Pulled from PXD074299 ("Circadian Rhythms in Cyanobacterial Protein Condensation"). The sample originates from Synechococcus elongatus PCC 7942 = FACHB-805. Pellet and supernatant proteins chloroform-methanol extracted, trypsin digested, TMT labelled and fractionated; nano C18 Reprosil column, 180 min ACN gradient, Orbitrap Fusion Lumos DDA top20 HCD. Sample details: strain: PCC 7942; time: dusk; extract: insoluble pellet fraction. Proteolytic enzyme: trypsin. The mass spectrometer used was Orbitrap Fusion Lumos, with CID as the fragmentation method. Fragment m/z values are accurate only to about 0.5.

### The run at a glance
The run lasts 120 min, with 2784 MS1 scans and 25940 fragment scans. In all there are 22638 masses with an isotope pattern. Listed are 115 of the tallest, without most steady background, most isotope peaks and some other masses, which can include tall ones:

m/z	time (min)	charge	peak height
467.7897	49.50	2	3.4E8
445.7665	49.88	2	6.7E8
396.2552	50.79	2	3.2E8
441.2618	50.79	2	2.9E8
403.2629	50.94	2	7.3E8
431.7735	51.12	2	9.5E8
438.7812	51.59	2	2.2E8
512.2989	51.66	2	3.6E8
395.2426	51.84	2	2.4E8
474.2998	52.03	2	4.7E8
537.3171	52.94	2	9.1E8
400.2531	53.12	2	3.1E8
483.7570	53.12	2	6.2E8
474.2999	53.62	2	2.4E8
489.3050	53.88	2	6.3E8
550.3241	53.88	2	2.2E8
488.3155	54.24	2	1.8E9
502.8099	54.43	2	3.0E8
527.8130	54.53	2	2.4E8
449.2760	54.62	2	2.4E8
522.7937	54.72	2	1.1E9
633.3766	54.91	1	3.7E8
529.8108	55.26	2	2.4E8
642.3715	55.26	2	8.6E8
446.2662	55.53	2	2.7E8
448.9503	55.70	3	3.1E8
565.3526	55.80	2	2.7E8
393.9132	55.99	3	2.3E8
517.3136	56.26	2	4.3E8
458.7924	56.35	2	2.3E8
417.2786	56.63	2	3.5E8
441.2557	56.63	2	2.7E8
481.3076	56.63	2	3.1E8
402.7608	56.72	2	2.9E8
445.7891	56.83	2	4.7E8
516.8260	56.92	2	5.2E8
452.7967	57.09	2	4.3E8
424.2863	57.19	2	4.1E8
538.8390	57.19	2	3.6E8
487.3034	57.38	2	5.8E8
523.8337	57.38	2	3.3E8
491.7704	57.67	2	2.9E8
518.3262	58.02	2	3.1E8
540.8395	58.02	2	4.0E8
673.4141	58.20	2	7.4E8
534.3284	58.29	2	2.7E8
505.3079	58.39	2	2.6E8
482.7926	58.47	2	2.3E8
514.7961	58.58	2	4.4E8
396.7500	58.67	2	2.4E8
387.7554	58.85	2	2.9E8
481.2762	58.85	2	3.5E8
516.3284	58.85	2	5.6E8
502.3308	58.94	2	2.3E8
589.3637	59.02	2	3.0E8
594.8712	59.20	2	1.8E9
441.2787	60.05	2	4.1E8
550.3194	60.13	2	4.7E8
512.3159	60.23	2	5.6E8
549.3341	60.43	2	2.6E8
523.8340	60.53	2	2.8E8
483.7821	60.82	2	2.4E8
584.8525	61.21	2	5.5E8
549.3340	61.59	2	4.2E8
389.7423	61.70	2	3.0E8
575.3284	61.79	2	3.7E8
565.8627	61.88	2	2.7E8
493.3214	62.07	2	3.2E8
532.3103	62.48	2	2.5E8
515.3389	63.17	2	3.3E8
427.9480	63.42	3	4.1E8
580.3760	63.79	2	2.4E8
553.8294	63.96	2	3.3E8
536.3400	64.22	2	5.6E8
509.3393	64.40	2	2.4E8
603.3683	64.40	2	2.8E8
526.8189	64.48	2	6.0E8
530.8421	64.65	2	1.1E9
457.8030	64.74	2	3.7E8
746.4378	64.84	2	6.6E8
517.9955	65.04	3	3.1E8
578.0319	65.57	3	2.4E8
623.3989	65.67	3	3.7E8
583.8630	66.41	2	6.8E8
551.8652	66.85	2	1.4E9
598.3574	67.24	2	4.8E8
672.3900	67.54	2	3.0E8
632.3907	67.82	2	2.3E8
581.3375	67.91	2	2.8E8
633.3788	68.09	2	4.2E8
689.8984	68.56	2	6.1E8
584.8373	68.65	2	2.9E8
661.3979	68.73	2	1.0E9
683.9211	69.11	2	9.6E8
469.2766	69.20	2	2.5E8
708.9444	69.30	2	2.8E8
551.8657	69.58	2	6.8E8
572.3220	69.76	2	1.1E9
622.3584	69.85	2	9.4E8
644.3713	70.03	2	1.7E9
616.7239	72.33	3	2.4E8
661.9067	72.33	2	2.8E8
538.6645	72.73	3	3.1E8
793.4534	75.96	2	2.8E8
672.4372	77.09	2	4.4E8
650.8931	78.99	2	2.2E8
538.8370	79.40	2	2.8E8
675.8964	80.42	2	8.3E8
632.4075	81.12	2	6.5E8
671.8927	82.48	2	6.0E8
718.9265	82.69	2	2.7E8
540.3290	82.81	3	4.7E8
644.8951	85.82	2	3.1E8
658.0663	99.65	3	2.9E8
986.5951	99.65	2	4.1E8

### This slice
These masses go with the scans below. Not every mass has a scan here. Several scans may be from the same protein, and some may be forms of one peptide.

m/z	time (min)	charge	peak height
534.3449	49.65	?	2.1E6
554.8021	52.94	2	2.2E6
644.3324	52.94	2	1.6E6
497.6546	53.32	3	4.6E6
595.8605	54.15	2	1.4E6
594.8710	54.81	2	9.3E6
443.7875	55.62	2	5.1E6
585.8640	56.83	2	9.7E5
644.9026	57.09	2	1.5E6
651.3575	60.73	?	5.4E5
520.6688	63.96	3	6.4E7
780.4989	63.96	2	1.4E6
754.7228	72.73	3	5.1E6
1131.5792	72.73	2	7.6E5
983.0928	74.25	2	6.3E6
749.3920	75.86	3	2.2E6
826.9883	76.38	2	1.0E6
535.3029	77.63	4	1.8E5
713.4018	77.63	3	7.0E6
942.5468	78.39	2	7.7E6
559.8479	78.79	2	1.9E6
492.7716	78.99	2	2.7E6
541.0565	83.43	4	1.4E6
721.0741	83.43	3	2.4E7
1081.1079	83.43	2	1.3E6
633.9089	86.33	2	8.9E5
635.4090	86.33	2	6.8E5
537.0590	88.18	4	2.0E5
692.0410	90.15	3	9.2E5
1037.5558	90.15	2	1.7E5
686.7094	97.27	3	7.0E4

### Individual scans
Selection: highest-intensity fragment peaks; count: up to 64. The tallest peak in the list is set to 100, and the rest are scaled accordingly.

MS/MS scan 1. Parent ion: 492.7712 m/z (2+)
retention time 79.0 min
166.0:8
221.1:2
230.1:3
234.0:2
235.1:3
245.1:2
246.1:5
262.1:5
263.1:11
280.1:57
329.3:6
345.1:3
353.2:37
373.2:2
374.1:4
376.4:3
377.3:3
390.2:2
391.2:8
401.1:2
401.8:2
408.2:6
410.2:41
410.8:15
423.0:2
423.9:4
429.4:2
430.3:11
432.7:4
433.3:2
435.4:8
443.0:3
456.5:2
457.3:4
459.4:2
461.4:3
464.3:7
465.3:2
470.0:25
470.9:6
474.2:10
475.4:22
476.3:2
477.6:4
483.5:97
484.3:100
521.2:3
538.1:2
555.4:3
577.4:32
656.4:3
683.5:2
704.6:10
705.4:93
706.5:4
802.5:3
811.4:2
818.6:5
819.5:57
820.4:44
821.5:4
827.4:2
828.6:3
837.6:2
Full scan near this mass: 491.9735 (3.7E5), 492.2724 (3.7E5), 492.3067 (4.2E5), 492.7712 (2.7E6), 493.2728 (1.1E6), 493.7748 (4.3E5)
Match: [TMT6plex]-SLFQGGF
Assignment confidence: probable, 90%
Identified fragments: precursor-H2O^2+ (483.5), b4 (705.4), b6 (819.5), y3 (280.1), b3 (577.4), b2 (430.3), y3-NH3 (263.1), y1 (166.0), y4-NH3 (391.2), y4 (408.2), y3-H2O (262.1), b4 iso1 (706.5), b6-NH3 (802.5), y5 (555.4)

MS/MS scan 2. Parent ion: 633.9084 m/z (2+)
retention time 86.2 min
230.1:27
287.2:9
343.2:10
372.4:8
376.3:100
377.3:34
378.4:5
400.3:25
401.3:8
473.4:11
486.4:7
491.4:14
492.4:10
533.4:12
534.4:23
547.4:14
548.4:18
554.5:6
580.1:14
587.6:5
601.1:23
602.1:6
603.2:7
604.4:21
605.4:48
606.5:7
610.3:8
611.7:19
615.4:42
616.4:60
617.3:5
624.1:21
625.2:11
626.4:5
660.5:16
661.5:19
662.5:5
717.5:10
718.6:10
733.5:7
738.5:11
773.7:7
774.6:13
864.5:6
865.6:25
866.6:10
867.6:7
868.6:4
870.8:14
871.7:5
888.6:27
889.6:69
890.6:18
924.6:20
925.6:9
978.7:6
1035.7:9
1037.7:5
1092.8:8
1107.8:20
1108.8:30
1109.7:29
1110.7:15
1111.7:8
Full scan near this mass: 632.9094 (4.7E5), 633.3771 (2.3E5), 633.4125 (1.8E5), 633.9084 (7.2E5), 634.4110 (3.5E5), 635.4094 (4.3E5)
Match: [TMT6plex]-LGPLQQLLR
Assignment confidence: favoured, 80%
Identified fragments: b2 (400.3), y8 (924.6), b5 (738.5), b1 (343.2), y8 iso1 (925.6), a2 (372.4), b4 (610.3), b8 (1092.8)

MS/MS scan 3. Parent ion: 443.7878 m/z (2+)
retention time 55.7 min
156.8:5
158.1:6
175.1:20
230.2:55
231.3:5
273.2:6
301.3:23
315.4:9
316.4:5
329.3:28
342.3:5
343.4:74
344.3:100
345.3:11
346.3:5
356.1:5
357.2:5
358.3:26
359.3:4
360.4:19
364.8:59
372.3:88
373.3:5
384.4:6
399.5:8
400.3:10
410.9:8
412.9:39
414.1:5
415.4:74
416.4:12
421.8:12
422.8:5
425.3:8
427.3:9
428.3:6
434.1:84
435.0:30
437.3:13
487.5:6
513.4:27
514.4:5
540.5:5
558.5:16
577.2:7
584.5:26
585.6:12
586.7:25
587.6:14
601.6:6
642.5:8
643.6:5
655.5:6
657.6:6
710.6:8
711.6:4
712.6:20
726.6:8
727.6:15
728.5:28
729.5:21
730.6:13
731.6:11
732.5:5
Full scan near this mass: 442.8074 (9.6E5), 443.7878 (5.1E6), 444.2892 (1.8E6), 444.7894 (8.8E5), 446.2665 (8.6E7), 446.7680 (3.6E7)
Match: [TMT6plex]-AAGLLGR
Assignment confidence: probable, 90%
Identified fragments: a2 (344.3), b2 (372.3), b1 (301.3), b6 (712.6), b5 (655.5), a1 (273.2), b2 iso1 (373.3)

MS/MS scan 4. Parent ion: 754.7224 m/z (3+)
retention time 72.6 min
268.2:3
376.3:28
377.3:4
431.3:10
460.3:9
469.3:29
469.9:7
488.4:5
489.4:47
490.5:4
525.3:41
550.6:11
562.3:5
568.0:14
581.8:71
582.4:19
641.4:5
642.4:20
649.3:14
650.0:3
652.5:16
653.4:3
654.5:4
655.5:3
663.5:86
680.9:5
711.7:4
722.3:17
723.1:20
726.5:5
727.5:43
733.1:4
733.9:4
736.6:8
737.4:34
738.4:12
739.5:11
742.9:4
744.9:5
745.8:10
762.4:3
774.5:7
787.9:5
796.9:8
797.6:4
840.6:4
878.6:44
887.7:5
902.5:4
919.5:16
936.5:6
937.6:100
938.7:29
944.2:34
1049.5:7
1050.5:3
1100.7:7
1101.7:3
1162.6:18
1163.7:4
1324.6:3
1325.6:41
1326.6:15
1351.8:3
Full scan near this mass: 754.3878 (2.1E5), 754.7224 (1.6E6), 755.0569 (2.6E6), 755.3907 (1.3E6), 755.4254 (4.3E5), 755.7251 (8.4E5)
Match: [TMT6plex]-GGPGM[Oxidation]QEM[Oxidation]LYPTSYLK[TMT6plex]
Assignment confidence: secure, 98%
Identified fragments: y6 (937.6), b10^2+ (663.5), b9^2+ (581.8), y2 (489.4), b14-H2O^2+ (878.6), b8^2+ (525.3), b10 (1325.6), b15^2+ (944.2), y6^2+ (469.3), y6 iso1 (938.7), y1 (376.3), b9 (1162.6), y6-H2O (919.5), y3 (652.5), b10 iso1 (1326.6), y4 (739.5), y10^2+ (745.8), b13-H2O^2+ (796.9), y10-H2O^2+ (736.6), b8 (1049.5), y7 (1100.7), y9^2+ (680.9), b14^2+ (887.7), b10-H2O^2+ (654.5), y2 iso1 (490.5), y5 (840.6), b7 (902.5), y1 iso1 (377.3), b9 iso1 (1163.7), y3 iso1 (653.4), b12^2+ (762.4), y7 iso1 (1101.7), b8 iso1 (1050.5)

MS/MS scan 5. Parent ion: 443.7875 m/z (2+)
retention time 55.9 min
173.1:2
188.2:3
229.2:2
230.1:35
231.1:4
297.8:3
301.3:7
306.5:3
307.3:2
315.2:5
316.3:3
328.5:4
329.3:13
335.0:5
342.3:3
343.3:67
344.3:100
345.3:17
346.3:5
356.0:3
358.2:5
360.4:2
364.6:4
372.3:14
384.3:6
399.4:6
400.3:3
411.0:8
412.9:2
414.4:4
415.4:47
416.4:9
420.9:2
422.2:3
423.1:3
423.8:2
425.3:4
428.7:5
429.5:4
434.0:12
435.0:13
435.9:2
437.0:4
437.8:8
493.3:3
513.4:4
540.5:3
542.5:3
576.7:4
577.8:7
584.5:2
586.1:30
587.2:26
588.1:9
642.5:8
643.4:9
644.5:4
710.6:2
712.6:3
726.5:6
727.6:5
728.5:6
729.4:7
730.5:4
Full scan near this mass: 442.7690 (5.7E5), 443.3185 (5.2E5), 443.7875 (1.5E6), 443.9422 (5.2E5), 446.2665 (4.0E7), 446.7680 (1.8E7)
Same precursor as scan 3 and at about the same time. The peaks in common include that scan's b1, b2 and b6.
Match: [TMT6plex]-AAGLLGR
Assignment confidence: probable, 90%
Identified fragments: a2 (344.3), y4^2+ (230.1), b2 (372.3), precursor-H2O^2+ (435.0), b1 (301.3), b6 (712.6), b4 (542.5)

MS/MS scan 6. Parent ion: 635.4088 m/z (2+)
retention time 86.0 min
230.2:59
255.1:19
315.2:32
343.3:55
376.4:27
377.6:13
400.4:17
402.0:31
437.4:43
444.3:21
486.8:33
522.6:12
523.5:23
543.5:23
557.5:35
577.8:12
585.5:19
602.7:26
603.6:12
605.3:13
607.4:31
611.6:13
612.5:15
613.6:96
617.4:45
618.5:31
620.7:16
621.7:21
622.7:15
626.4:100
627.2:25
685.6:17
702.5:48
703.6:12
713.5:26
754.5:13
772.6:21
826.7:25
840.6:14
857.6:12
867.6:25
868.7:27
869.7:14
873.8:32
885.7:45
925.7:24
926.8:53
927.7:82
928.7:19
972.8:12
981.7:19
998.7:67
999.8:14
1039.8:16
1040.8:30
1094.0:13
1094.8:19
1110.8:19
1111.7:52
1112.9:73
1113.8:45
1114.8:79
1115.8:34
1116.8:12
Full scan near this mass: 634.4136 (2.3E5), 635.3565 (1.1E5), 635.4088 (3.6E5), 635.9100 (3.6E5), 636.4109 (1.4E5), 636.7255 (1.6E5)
Match: [TMT6plex]-LTLQSLLPR
Assignment confidence: secure, 99%
Identified fragments: precursor-H2O^2+ (626.4), y8 (927.7), b7 (998.7), b1 (343.3), b6 (885.7), b3 (557.5), a1 (315.2), b6-NH3 (868.7), y6 (713.5), b6-H2O (867.6), y7 (826.7), b2 (444.3), b5 (772.6), y8 iso1 (928.7), b7-NH3 (981.7), y5 (585.5), b4 (685.6), b7 iso1 (999.8), b6-NH3 iso1 (869.7), b5-H2O (754.5), a6 (857.6)

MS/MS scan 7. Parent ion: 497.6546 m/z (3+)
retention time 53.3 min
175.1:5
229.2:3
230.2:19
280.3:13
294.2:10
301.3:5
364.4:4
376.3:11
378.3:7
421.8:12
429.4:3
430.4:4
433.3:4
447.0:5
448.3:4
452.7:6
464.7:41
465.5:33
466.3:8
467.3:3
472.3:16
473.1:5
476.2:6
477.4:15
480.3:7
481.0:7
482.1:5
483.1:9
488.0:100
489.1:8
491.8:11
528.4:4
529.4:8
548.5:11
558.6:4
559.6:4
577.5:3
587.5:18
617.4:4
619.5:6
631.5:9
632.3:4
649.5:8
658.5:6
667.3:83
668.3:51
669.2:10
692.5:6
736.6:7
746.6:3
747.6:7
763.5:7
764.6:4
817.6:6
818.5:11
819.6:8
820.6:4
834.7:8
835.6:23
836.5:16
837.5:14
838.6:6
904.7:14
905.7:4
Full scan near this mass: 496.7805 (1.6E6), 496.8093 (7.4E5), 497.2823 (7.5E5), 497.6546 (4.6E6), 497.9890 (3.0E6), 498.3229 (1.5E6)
Match: [TMT6plex]-K[TMT6plex]PASTATK[TMT6plex]
Assignment confidence: secure, 99%
Identified fragments: b1 (587.5), b5^2+ (472.3), y2 (477.4), y7 (904.7), b4^2+ (421.8), y3 (548.5), precursor-H2O^3+ (491.8), y1 (376.3), b1^2+ (294.2), y4-H2O (631.5), y4 (649.5), y5 (736.6), b3^2+ (378.3), y7 iso1 (905.7), b7^2+ (558.6), y4-H2O iso1 (632.3)

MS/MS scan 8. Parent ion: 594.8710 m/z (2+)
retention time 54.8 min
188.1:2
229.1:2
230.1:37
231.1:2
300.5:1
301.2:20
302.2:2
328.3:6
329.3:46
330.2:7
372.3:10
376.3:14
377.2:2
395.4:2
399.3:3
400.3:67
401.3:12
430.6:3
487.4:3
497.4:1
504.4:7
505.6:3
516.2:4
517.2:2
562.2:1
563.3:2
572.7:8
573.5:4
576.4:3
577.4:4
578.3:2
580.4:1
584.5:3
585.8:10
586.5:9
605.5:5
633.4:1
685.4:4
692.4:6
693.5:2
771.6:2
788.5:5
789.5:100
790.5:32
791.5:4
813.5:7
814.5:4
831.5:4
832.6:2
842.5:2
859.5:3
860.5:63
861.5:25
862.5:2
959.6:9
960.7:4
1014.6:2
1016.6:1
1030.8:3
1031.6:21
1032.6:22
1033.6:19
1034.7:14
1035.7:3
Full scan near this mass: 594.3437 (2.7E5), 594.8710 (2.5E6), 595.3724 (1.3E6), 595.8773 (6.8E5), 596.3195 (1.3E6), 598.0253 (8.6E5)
Match: [TMT6plex]-VAPSTQK[TMT6plex]
Assignment confidence: secure, 99%
Identified fragments: y5 (789.5), b2 (400.3), y6 (860.5), b1 (329.3), y5 iso1 (790.5), y6 iso1 (861.5), a1 (301.2), y1 (376.3), b2 iso1 (401.3), precursor-H2O^2+ (585.8), a2 (372.3), b6 (813.5), y2 (504.4), y4 (692.4), y3 (605.5), b5 (685.4), b6 iso1 (814.5), y2 iso1 (505.6), b4 (584.5), y2-NH3 (487.4), y5^2+ (395.4), y6-H2O (842.5), y4 iso1 (693.5), y1 iso1 (377.2)

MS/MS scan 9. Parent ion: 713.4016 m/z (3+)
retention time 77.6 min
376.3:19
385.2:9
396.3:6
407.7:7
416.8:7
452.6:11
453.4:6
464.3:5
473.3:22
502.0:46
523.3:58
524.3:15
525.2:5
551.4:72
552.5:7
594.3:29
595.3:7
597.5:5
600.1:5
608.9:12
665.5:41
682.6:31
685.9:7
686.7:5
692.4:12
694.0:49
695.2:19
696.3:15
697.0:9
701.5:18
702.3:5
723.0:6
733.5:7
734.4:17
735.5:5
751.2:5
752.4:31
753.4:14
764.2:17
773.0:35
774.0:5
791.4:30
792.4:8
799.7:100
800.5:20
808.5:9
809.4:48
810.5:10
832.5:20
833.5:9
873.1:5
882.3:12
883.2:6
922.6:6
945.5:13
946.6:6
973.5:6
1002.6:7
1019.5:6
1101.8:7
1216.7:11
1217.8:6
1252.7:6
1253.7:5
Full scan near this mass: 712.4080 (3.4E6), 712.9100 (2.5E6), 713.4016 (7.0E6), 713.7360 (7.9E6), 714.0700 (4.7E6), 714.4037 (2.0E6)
Match: [TMT6plex]-AYPATVIGVDLGGTAM[Oxidation]K[TMT6plex]
Assignment confidence: secure, 99%
Identified fragments: b15-H2O^2+ (799.7), b9^2+ (551.4), y2 (523.3), b12^2+ (694.0), y6 (809.4), b8^2+ (502.0), b11^2+ (665.5), b14^2+ (773.0), y5 (752.4), y6-H2O (791.4), y3 (594.3), b7^2+ (473.3), b6 (832.5), y1 (376.3), y5-H2O (734.4), b14-H2O^2+ (764.2), y2 iso1 (524.3), y5 iso1 (753.4), b7 (945.5), b10^2+ (608.9), b16^2+ (882.3), b10 (1216.7), y6 iso1 (810.5), b6 iso1 (833.5), b15^2+ (808.5), y3 iso1 (595.3), b8 (1002.6), b9 (1101.8), b5 (733.5), b7 iso1 (946.6), b10 iso1 (1217.8), y8-H2O (1019.5), y7 (922.6), y10^2+ (597.5), b16-H2O^2+ (873.1), y5-H2O iso1 (735.5), b2 (464.3)

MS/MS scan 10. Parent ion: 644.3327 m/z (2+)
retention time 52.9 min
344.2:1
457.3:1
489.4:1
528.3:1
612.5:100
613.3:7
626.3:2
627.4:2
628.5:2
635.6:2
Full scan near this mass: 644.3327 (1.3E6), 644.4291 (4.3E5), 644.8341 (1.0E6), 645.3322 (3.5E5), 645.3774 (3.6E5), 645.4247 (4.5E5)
Match: [TMT6plex]-YAAM[Oxidation]TTSAAR
Assignment confidence: uncertain, 55%
Identified fragments: no ion series assigned

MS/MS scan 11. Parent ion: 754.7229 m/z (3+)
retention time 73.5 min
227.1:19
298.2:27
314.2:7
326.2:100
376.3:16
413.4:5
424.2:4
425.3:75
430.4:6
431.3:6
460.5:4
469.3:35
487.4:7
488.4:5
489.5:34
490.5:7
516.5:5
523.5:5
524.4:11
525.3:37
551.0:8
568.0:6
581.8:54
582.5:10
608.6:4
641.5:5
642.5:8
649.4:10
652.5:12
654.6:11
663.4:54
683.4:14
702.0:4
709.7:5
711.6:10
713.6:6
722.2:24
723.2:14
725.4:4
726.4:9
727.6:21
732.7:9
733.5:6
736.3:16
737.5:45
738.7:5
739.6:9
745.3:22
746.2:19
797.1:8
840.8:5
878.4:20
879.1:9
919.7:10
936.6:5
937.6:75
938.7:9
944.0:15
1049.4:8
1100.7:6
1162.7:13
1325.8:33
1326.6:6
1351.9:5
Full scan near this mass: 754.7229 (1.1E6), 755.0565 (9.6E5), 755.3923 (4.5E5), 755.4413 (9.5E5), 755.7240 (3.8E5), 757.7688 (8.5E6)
The same precursor as scan 4. Recurring here: that scan's b15^2+, y1, y2, y3, y4, y6, y6^2+ and y7.
Match: [TMT6plex]-GGPGM[Oxidation]QEM[Oxidation]LYPTSYLK[TMT6plex]
Assignment confidence: secure, 98%
Identified fragments: b2-H2O (326.2), y6 (937.6), b10^2+ (663.4), b9^2+ (581.8), b8^2+ (525.3), y6^2+ (469.3), y2 (489.5), b10 (1325.8), b14-H2O^2+ (878.4), y1 (376.3), b15^2+ (944.0), b9 (1162.7), y3 (652.5), b10-H2O^2+ (654.6), y6-H2O (919.7), y6 iso1 (938.7), y4 (739.6), b13-H2O^2+ (797.1), y7^2+ (551.0), b8 (1049.4), y2 iso1 (490.5), b10 iso1 (1326.6), y7 (1100.7), a3 (413.4), b8-H2O^2+ (516.5)

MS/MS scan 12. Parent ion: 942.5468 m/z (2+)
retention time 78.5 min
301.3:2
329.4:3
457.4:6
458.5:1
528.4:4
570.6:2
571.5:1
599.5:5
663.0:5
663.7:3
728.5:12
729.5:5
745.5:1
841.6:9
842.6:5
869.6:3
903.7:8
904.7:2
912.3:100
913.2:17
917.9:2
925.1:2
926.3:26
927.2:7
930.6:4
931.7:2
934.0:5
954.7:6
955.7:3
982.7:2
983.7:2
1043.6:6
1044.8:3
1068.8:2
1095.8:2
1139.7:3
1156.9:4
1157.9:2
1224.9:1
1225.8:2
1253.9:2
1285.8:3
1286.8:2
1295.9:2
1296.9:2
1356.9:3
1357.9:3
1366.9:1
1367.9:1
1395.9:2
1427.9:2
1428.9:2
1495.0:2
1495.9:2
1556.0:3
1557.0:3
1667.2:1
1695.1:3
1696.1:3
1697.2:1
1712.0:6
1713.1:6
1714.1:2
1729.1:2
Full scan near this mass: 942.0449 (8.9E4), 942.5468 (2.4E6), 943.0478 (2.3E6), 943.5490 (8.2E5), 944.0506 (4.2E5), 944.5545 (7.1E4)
Match: [TMT6plex]-ATPSDLGIRLQITNR
Assignment confidence: outside chance, 30%
Identified fragments: b12 (1495.0), b12 iso1 (1495.9)

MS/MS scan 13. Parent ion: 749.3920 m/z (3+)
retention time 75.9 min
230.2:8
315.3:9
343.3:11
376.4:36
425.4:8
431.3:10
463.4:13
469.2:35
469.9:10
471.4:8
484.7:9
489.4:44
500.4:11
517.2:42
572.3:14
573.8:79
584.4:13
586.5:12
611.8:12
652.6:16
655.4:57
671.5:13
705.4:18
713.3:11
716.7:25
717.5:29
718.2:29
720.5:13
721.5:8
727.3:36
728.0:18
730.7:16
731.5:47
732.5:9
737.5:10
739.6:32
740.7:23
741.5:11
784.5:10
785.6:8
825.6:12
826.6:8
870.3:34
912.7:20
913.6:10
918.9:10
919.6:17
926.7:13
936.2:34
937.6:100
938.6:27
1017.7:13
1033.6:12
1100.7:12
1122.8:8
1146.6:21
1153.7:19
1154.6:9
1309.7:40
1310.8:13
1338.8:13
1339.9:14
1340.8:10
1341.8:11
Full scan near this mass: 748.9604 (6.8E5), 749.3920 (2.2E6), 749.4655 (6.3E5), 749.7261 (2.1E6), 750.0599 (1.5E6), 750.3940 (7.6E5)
Compared with scan 4, the neutral mass is about 15.99 Da lighter. Recurring here: scan 4's y1, y2, y3, y4, y6 and y7. Moved by the same mass, divided by the ion's charge: scan 4's b8 to 1033.6, b8^2+ to 517.2, b9 to 1146.6, b9^2+ to 573.8, b10 to 1309.7.
Match: [TMT6plex]-GGPGM[Oxidation]QEMLYPTSYLK[TMT6plex]
Assignment confidence: favoured, 65%
Competing matches: [TMT6plex]-GGPGMQEM[Oxidation]LYPTSYLK[TMT6plex] [outside chance, 30%]
Identified fragments under the best match: y6 (937.6), b9^2+ (573.8), b10^2+ (655.4), y2 (489.4), b8^2+ (517.2), b10 (1309.7), y1 (376.4), b14-H2O^2+ (870.3), b15^2+ (936.2), y4 (739.6), y6 iso1 (938.6), b9 (1146.6), y6-H2O (919.6), y3 (652.6), b10 iso1 (1310.8), b8 (1033.6), y7 (1100.7), y10^2+ (737.5), y2-H2O (471.4)

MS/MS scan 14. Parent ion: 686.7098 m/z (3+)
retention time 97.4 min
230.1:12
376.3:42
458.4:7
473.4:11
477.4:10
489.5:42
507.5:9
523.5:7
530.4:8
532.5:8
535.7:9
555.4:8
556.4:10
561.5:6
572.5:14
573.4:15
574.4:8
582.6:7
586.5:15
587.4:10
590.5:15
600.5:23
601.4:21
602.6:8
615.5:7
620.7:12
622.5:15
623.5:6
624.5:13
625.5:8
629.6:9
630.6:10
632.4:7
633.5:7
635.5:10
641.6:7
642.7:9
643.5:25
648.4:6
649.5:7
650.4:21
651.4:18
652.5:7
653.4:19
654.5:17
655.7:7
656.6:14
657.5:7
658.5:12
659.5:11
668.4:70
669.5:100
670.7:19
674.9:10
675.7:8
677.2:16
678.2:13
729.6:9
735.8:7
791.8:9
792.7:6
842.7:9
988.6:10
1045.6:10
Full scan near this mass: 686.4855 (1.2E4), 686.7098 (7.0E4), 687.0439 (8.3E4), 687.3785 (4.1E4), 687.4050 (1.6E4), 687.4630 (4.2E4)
Match: [TMT6plex]-SLWGALMGPYEFTK[TMT6plex]
Assignment confidence: probable, 90%
Identified fragments: y1 (376.3), b10^2+ (653.4), y3 (624.5), y2 (477.4), b8 (1045.6), b7 (988.6), y6^2+ (507.5), y7^2+ (535.7), b8^2+ (523.5)

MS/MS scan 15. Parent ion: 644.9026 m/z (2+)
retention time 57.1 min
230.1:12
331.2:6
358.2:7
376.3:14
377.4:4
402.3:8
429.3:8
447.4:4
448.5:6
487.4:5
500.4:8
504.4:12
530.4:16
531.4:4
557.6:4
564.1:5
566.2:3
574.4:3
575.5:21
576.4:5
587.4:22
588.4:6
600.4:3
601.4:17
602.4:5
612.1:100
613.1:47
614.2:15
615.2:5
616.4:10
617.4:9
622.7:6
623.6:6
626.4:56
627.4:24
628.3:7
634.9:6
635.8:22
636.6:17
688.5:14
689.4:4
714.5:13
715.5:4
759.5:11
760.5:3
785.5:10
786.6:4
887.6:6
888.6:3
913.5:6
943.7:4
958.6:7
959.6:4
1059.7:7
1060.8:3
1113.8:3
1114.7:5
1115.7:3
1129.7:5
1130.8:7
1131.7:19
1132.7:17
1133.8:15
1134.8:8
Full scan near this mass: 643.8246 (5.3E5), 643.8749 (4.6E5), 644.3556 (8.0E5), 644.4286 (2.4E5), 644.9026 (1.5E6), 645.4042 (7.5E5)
Match: [TMT6plex]-TAQAIAQK[TMT6plex]
Assignment confidence: secure, 99%
Identified fragments: precursor-H2O^2+ (635.8), y3 (575.5), b4 (601.4), b3 (530.4), y4 (688.5), y1 (376.3), b5 (714.5), y2 (504.4), y5 (759.5), b6 (785.5), b2 (402.3), y7 (958.6), y1-H2O (358.2), y6 (887.6), b7 (913.5), b1 (331.2), y3 iso1 (576.4), b4 iso1 (602.4), y2-NH3 (487.4), y1 iso1 (377.4), b3 iso1 (531.4), b5 iso1 (715.5), y4 iso1 (689.4), b6 iso1 (786.6), y7 iso1 (959.6), y5 iso1 (760.5), y6 iso1 (888.6)

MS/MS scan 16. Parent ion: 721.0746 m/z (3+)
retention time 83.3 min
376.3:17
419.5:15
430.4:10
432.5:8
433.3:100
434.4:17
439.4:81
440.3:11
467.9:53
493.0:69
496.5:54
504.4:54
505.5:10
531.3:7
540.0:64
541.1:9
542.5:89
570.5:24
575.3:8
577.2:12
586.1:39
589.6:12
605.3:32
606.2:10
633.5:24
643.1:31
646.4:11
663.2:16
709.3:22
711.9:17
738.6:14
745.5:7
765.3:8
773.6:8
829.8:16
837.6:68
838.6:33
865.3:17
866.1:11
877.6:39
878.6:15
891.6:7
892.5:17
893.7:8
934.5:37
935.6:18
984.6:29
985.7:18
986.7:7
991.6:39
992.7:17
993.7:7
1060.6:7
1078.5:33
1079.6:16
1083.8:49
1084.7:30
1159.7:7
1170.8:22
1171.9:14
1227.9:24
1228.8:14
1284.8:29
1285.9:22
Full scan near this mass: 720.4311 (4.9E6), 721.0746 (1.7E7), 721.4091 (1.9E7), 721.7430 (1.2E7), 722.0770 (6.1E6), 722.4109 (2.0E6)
Match: [TMT6plex]-LNIPAVFVSGGPM[Oxidation]EAGK[TMT6plex]
Assignment confidence: secure, 99%
Identified fragments: y2 (433.3), b8^2+ or a3 (542.5), b2-H2O or y6^2+ (439.4), b6 (837.6), y9^2+ (540.0), y8^2+ (496.5), y3 (504.4), y7^2+ (467.9), b8 (1083.8), b9^2+ (586.1), y6 (877.6), y8 (991.6), y7 (934.5), y9 (1078.5), b6 iso1 (838.6), b11^2+ (643.1), b8 iso1 (1084.7), b11 (1284.8), b7 (984.6), b3 (570.5), y4 (633.5), b10 (1227.9), b11 iso1 (1285.9), b9 (1170.8), b7 iso1 (985.7), y7 iso1 (935.6), b15^2+ (865.3), y8 iso1 (992.7), y2 iso1 (434.4), y1 (376.3), y9 iso1 (1079.6), y11^2+ (663.2), b14^2+ (829.8), y6 iso1 (878.6), b5 (738.6), b10 iso1 (1228.8), b9 iso1 (1171.9), y10^2+ (589.6), y3 iso1 (505.5), b13^2+ (765.3), y9-H2O (1060.6), y10-H2O (1159.7)

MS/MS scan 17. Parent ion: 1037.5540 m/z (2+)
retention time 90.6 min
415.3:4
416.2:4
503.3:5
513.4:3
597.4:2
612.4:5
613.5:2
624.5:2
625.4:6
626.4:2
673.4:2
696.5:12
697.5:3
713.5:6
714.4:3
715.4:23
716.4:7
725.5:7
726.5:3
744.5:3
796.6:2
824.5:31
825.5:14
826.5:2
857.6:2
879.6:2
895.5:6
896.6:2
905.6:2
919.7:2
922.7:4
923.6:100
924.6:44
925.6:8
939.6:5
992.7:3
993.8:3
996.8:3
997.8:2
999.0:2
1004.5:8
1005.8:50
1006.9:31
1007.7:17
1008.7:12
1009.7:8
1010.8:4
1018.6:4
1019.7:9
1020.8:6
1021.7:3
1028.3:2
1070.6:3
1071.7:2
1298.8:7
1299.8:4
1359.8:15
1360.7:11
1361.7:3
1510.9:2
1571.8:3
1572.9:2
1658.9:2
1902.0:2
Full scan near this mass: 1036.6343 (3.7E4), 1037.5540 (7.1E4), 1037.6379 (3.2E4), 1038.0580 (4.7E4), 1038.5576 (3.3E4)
Match: [TMT6plex]-SLWGALM[Oxidation]GPYEFTK[TMT6plex]
Assignment confidence: probable, 90%
Identified fragments: b7 (1004.5), y7 (1070.6), b5 (744.5), y3 (624.5), b6 (857.6), y7 iso1 (1071.7), b4 (673.4)

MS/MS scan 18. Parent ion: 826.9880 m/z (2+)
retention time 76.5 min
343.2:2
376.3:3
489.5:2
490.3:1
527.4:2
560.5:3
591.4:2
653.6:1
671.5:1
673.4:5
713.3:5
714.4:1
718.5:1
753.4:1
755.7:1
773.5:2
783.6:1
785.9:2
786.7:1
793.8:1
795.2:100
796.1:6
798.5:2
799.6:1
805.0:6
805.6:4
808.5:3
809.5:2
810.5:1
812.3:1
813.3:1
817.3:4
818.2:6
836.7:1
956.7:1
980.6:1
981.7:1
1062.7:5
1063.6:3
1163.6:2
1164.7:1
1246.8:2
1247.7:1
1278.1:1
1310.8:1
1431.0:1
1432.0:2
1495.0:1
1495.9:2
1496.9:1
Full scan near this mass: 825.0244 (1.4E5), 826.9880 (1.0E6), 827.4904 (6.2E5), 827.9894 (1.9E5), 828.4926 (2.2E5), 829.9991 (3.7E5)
Match: [TMT6plex]-LM[Oxidation]TPEYIALK[TMT6plex]
Assignment confidence: secure, 99%
Identified fragments: precursor-H2O^2+ (818.2), y4 (673.4), y7 (1062.7), b5 (817.3), y7 iso1 (1063.6), y1 (376.3), y3 (560.5), b3 (591.4), b1 (343.2)

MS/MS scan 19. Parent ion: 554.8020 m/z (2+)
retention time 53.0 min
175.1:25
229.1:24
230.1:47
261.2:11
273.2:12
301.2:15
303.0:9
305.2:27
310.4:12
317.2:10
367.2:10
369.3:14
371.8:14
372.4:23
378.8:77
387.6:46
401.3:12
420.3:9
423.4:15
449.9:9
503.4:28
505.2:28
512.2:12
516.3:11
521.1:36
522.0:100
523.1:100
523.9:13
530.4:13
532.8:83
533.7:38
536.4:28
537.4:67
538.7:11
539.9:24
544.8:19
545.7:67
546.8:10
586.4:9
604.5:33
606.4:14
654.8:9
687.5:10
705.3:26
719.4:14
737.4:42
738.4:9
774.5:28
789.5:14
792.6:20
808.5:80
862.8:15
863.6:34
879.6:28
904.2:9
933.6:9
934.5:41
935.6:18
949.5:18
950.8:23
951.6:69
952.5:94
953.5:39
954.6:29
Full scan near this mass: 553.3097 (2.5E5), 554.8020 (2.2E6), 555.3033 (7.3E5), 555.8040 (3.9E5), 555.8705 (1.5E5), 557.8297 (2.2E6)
Match: [TMT6plex]-AAMTTSAAR
Assignment confidence: secure, 99%
Identified fragments: y8 (808.5), precursor-H2O^2+ (545.7), y7 (737.4), b8 (934.5), b7 (863.6), b4 (604.5), b6-H2O (774.5), b3 (503.4), y5 (505.2), b5 (705.3), y1 (175.1), y2-NH3 (229.1), b2 (372.4), b6 (792.6), b8 iso1 (935.6), b1 (301.2), y7^2+ (369.3), y6 (606.4), y7-H2O (719.4), a1 (273.2), y3 (317.2), b5-H2O (687.5), y7 iso1 (738.4), b4-H2O (586.4)

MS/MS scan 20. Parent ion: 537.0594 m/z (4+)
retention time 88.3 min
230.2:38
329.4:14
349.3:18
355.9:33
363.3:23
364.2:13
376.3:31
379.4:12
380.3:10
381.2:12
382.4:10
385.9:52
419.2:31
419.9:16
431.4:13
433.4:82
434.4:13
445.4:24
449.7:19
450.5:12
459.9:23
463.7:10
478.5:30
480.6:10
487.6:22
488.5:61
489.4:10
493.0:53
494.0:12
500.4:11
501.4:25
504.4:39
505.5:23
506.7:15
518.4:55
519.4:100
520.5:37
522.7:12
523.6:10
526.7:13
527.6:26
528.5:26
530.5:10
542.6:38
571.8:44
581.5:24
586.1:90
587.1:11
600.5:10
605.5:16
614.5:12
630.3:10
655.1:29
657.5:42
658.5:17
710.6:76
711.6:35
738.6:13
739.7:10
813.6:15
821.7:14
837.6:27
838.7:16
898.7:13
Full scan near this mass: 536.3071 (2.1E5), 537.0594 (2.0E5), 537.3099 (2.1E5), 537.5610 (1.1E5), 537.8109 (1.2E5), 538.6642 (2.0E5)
Against scan 16, this peptide measures about 15.99 Da lighter. Shared peaks include that scan's b5, b6, b9^2+, y1, y2 and y3. Moved by the same mass, divided by the ion's charge: scan 16's b14^2+ to 821.7, y7^2+ to 459.9, y8^2+ to 488.5, y10^2+ to 581.5, y11^2+ to 655.1.
Match: [TMT6plex]-LNIPAVFVSGGPMEAGK[TMT6plex]
Assignment confidence: secure, 99%
Identified fragments: b9^2+ (586.1), y2 (433.4), y8^2+ (488.5), y3 (504.4), b8^2+ (542.6), y1 (376.3), y11^2+ (655.1), b6 (837.6), y10^2+ (581.5), y7^2+ (459.9), b6 iso1 (838.7), b14^2+ (821.7), y2 iso1 (434.4), b5 (738.6), b10^2+ (614.5)

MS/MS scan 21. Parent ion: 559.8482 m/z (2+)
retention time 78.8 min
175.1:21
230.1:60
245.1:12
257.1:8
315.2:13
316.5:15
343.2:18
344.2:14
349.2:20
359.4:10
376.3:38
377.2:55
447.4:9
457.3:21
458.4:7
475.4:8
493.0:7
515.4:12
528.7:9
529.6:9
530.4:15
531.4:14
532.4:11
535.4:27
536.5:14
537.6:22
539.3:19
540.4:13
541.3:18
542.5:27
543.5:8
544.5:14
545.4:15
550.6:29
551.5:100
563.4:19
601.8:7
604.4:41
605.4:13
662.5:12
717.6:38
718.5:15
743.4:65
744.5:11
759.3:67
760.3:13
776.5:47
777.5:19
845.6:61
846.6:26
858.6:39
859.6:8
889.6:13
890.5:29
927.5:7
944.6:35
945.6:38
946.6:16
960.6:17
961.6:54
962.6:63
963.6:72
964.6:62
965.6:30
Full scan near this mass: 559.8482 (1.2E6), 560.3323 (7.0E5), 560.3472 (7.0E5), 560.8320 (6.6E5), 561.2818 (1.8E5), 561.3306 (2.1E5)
Match: [TMT6plex]-LNFLQVR
Assignment confidence: secure, 99%
Identified fragments: b5 (845.6), y6 (776.5), b3 (604.4), b4 (717.6), b6 (944.6), b5 iso1 (846.6), b2 (457.3), y1 (175.1), y6 iso1 (777.5), b1 (343.2), b4 iso1 (718.5), a1 (315.2), b3 iso1 (605.4), y4 (515.4), y5 (662.5), b2 iso1 (458.4), b6-NH3 (927.5)

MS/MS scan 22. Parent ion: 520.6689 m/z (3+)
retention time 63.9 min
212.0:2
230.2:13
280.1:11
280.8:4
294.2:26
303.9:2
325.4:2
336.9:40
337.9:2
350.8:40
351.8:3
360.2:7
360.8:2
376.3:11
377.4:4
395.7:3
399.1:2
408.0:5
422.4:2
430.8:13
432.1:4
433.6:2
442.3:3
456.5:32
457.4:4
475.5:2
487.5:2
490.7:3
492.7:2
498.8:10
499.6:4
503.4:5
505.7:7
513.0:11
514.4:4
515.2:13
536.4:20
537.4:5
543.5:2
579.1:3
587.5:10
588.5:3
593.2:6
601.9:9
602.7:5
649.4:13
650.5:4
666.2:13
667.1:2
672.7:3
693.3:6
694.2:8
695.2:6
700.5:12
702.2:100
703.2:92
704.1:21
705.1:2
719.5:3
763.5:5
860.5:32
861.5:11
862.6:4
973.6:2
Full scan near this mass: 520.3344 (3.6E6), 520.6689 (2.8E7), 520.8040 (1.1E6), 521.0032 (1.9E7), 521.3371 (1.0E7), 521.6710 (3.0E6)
Match: [TMT6plex]-K[TMT6plex]IPNLC[Carbamidomethyl]K[TMT6plex]
Assignment confidence: secure, 99%
Identified fragments: b2^2+ (350.8), b4^2+ (456.5), y5 (860.5), b1^2+ (294.2), y2 (536.4), y3 (649.4), y5^2+ (430.8), b2 (700.5), y1 (376.3), y5 iso1 (861.5), b5^2+ (513.0), b1 (587.5), y2 iso1 (537.4), y4 (763.5), y1 iso1 (377.4), y3 iso1 (650.5), b1 iso1 (588.5), y6 (973.6)

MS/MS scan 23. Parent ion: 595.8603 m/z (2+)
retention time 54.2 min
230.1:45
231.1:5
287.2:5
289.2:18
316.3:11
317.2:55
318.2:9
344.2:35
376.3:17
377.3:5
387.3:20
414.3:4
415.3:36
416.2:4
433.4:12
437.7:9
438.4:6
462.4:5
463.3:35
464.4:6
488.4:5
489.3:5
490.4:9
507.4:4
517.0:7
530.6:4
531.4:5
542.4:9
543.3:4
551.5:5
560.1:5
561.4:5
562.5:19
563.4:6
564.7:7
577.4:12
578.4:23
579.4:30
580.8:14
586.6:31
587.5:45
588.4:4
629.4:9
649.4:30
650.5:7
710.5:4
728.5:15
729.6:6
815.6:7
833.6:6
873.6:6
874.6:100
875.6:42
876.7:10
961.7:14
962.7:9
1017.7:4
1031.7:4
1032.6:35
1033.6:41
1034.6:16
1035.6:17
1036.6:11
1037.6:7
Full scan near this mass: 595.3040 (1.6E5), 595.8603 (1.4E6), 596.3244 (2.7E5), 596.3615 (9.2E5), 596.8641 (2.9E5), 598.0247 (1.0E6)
Match: [TMT6plex]-SPQSVSK[TMT6plex]
Assignment confidence: secure, 99%
Identified fragments: y6 (874.6), b1 (317.2), y6 iso1 (875.6), y2 (463.3), precursor-H2O^2+ (586.6), y4 (649.4), y3 (562.5), a1 (289.2), y1 (376.3), b5 (728.5), y4-H2O^2+ (316.3), b4 (629.4), b3 (542.4), b6 (815.6), y4 iso1 (650.5), y3 iso1 (563.4), y2 iso1 (464.4), b5 iso1 (729.6), y1 iso1 (377.3), b5-H2O (710.5), b3 iso1 (543.3), b2 (414.3)

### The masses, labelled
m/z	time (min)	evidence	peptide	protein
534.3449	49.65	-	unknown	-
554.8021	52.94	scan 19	[TMT6plex]-AAMTTSAAR	ilvD
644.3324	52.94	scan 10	[TMT6plex]-YAAM[Oxidation]TTSAAR (uncertain)	ilvD, if the peptide is right
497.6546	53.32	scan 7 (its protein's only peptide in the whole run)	[TMT6plex]-K[TMT6plex]PASTATK[TMT6plex]	Uncharacterized protein (Q31LJ7) (rests on one peptide)
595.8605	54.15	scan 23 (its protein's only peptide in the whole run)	[TMT6plex]-SPQSVSK[TMT6plex]	Phospholipid/glycerol acyltransferase (Q31NP4) (rests on one peptide)
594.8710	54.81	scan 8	[TMT6plex]-VAPSTQK[TMT6plex]	ilvD
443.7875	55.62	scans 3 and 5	[TMT6plex]-AAGLLGR	Phosphorylase kinase alpha subunit (Q31MN9)
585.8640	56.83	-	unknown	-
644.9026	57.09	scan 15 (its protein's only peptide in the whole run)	[TMT6plex]-TAQAIAQK[TMT6plex]	nnrE (rests on one peptide)
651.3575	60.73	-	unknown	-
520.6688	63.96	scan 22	[TMT6plex]-K[TMT6plex]IPNLC[Carbamidomethyl]K[TMT6plex]	ilvD
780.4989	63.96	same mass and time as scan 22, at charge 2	[TMT6plex]-K[TMT6plex]IPNLC[Carbamidomethyl]K[TMT6plex]	ilvD
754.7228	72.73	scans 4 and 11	[TMT6plex]-GGPGM[Oxidation]QEM[Oxidation]LYPTSYLK[TMT6plex]	ilvD
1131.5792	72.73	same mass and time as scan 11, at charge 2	[TMT6plex]-GGPGM[Oxidation]QEM[Oxidation]LYPTSYLK[TMT6plex]	ilvD
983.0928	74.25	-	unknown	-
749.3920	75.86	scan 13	[TMT6plex]-GGPGM[Oxidation]QEMLYPTSYLK[TMT6plex] (site uncertain)	ilvD
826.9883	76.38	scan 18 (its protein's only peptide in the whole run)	[TMT6plex]-LM[Oxidation]TPEYIALK[TMT6plex]	Magnesium transporter MgtE (Q31NS0) (rests on one peptide)
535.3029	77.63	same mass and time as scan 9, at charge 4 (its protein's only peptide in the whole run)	[TMT6plex]-AYPATVIGVDLGGTAM[Oxidation]K[TMT6plex]	Xylose repressor (Q31LC8) (rests on one peptide)
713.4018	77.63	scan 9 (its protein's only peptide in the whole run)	[TMT6plex]-AYPATVIGVDLGGTAM[Oxidation]K[TMT6plex]	Xylose repressor (Q31LC8) (rests on one peptide)
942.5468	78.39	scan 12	[TMT6plex]-ATPSDLGIRLQITNR (only a guess)	Uncharacterized protein SEC0006 (Q8KPV2), if the peptide is right
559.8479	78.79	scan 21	[TMT6plex]-LNFLQVR	Phosphorylase kinase alpha subunit (Q31MN9)
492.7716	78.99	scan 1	[TMT6plex]-SLFQGGF	Uncharacterized protein SEC0006 (Q8KPV2)
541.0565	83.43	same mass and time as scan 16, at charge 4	[TMT6plex]-LNIPAVFVSGGPM[Oxidation]EAGK[TMT6plex]	ilvD
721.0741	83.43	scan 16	[TMT6plex]-LNIPAVFVSGGPM[Oxidation]EAGK[TMT6plex]	ilvD
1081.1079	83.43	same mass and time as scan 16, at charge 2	[TMT6plex]-LNIPAVFVSGGPM[Oxidation]EAGK[TMT6plex]	ilvD
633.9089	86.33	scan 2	[TMT6plex]-LGPLQQLLR (uncertain)	Phosphorylase kinase alpha subunit (Q31MN9), if the peptide is right
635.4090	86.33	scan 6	[TMT6plex]-LTLQSLLPR	Phosphorylase kinase alpha subunit (Q31MN9)
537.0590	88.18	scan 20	[TMT6plex]-LNIPAVFVSGGPMEAGK[TMT6plex]	ilvD
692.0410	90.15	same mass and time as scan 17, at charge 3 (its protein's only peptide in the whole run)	[TMT6plex]-SLWGALM[Oxidation]GPYEFTK[TMT6plex]	cpcT (rests on one peptide)
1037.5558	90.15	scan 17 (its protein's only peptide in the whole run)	[TMT6plex]-SLWGALM[Oxidation]GPYEFTK[TMT6plex]	cpcT (rests on one peptide)
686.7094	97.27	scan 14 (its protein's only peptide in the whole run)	[TMT6plex]-SLWGALMGPYEFTK[TMT6plex]	cpcT (rests on one peptide)

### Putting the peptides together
- Scans 3, 5, 6 and 21: 3 peptides of Phosphorylase kinase alpha subunit (Synpcc7942_1650, Q31MN9). These scans cover residues 245-253, 360-366 and 732-738 of its 1079 residues. Scan 2 may belong here too.
- Scans 4, 8, 11, 13, 16, 19, 20 and 22: 5 peptides of Dihydroxy-acid dehydratase (ilvD, Q31QL1). These scans cover residues 136-152, 307-320, 486-501 and 598-606 of its 619 residues. Scan 10 may belong here too.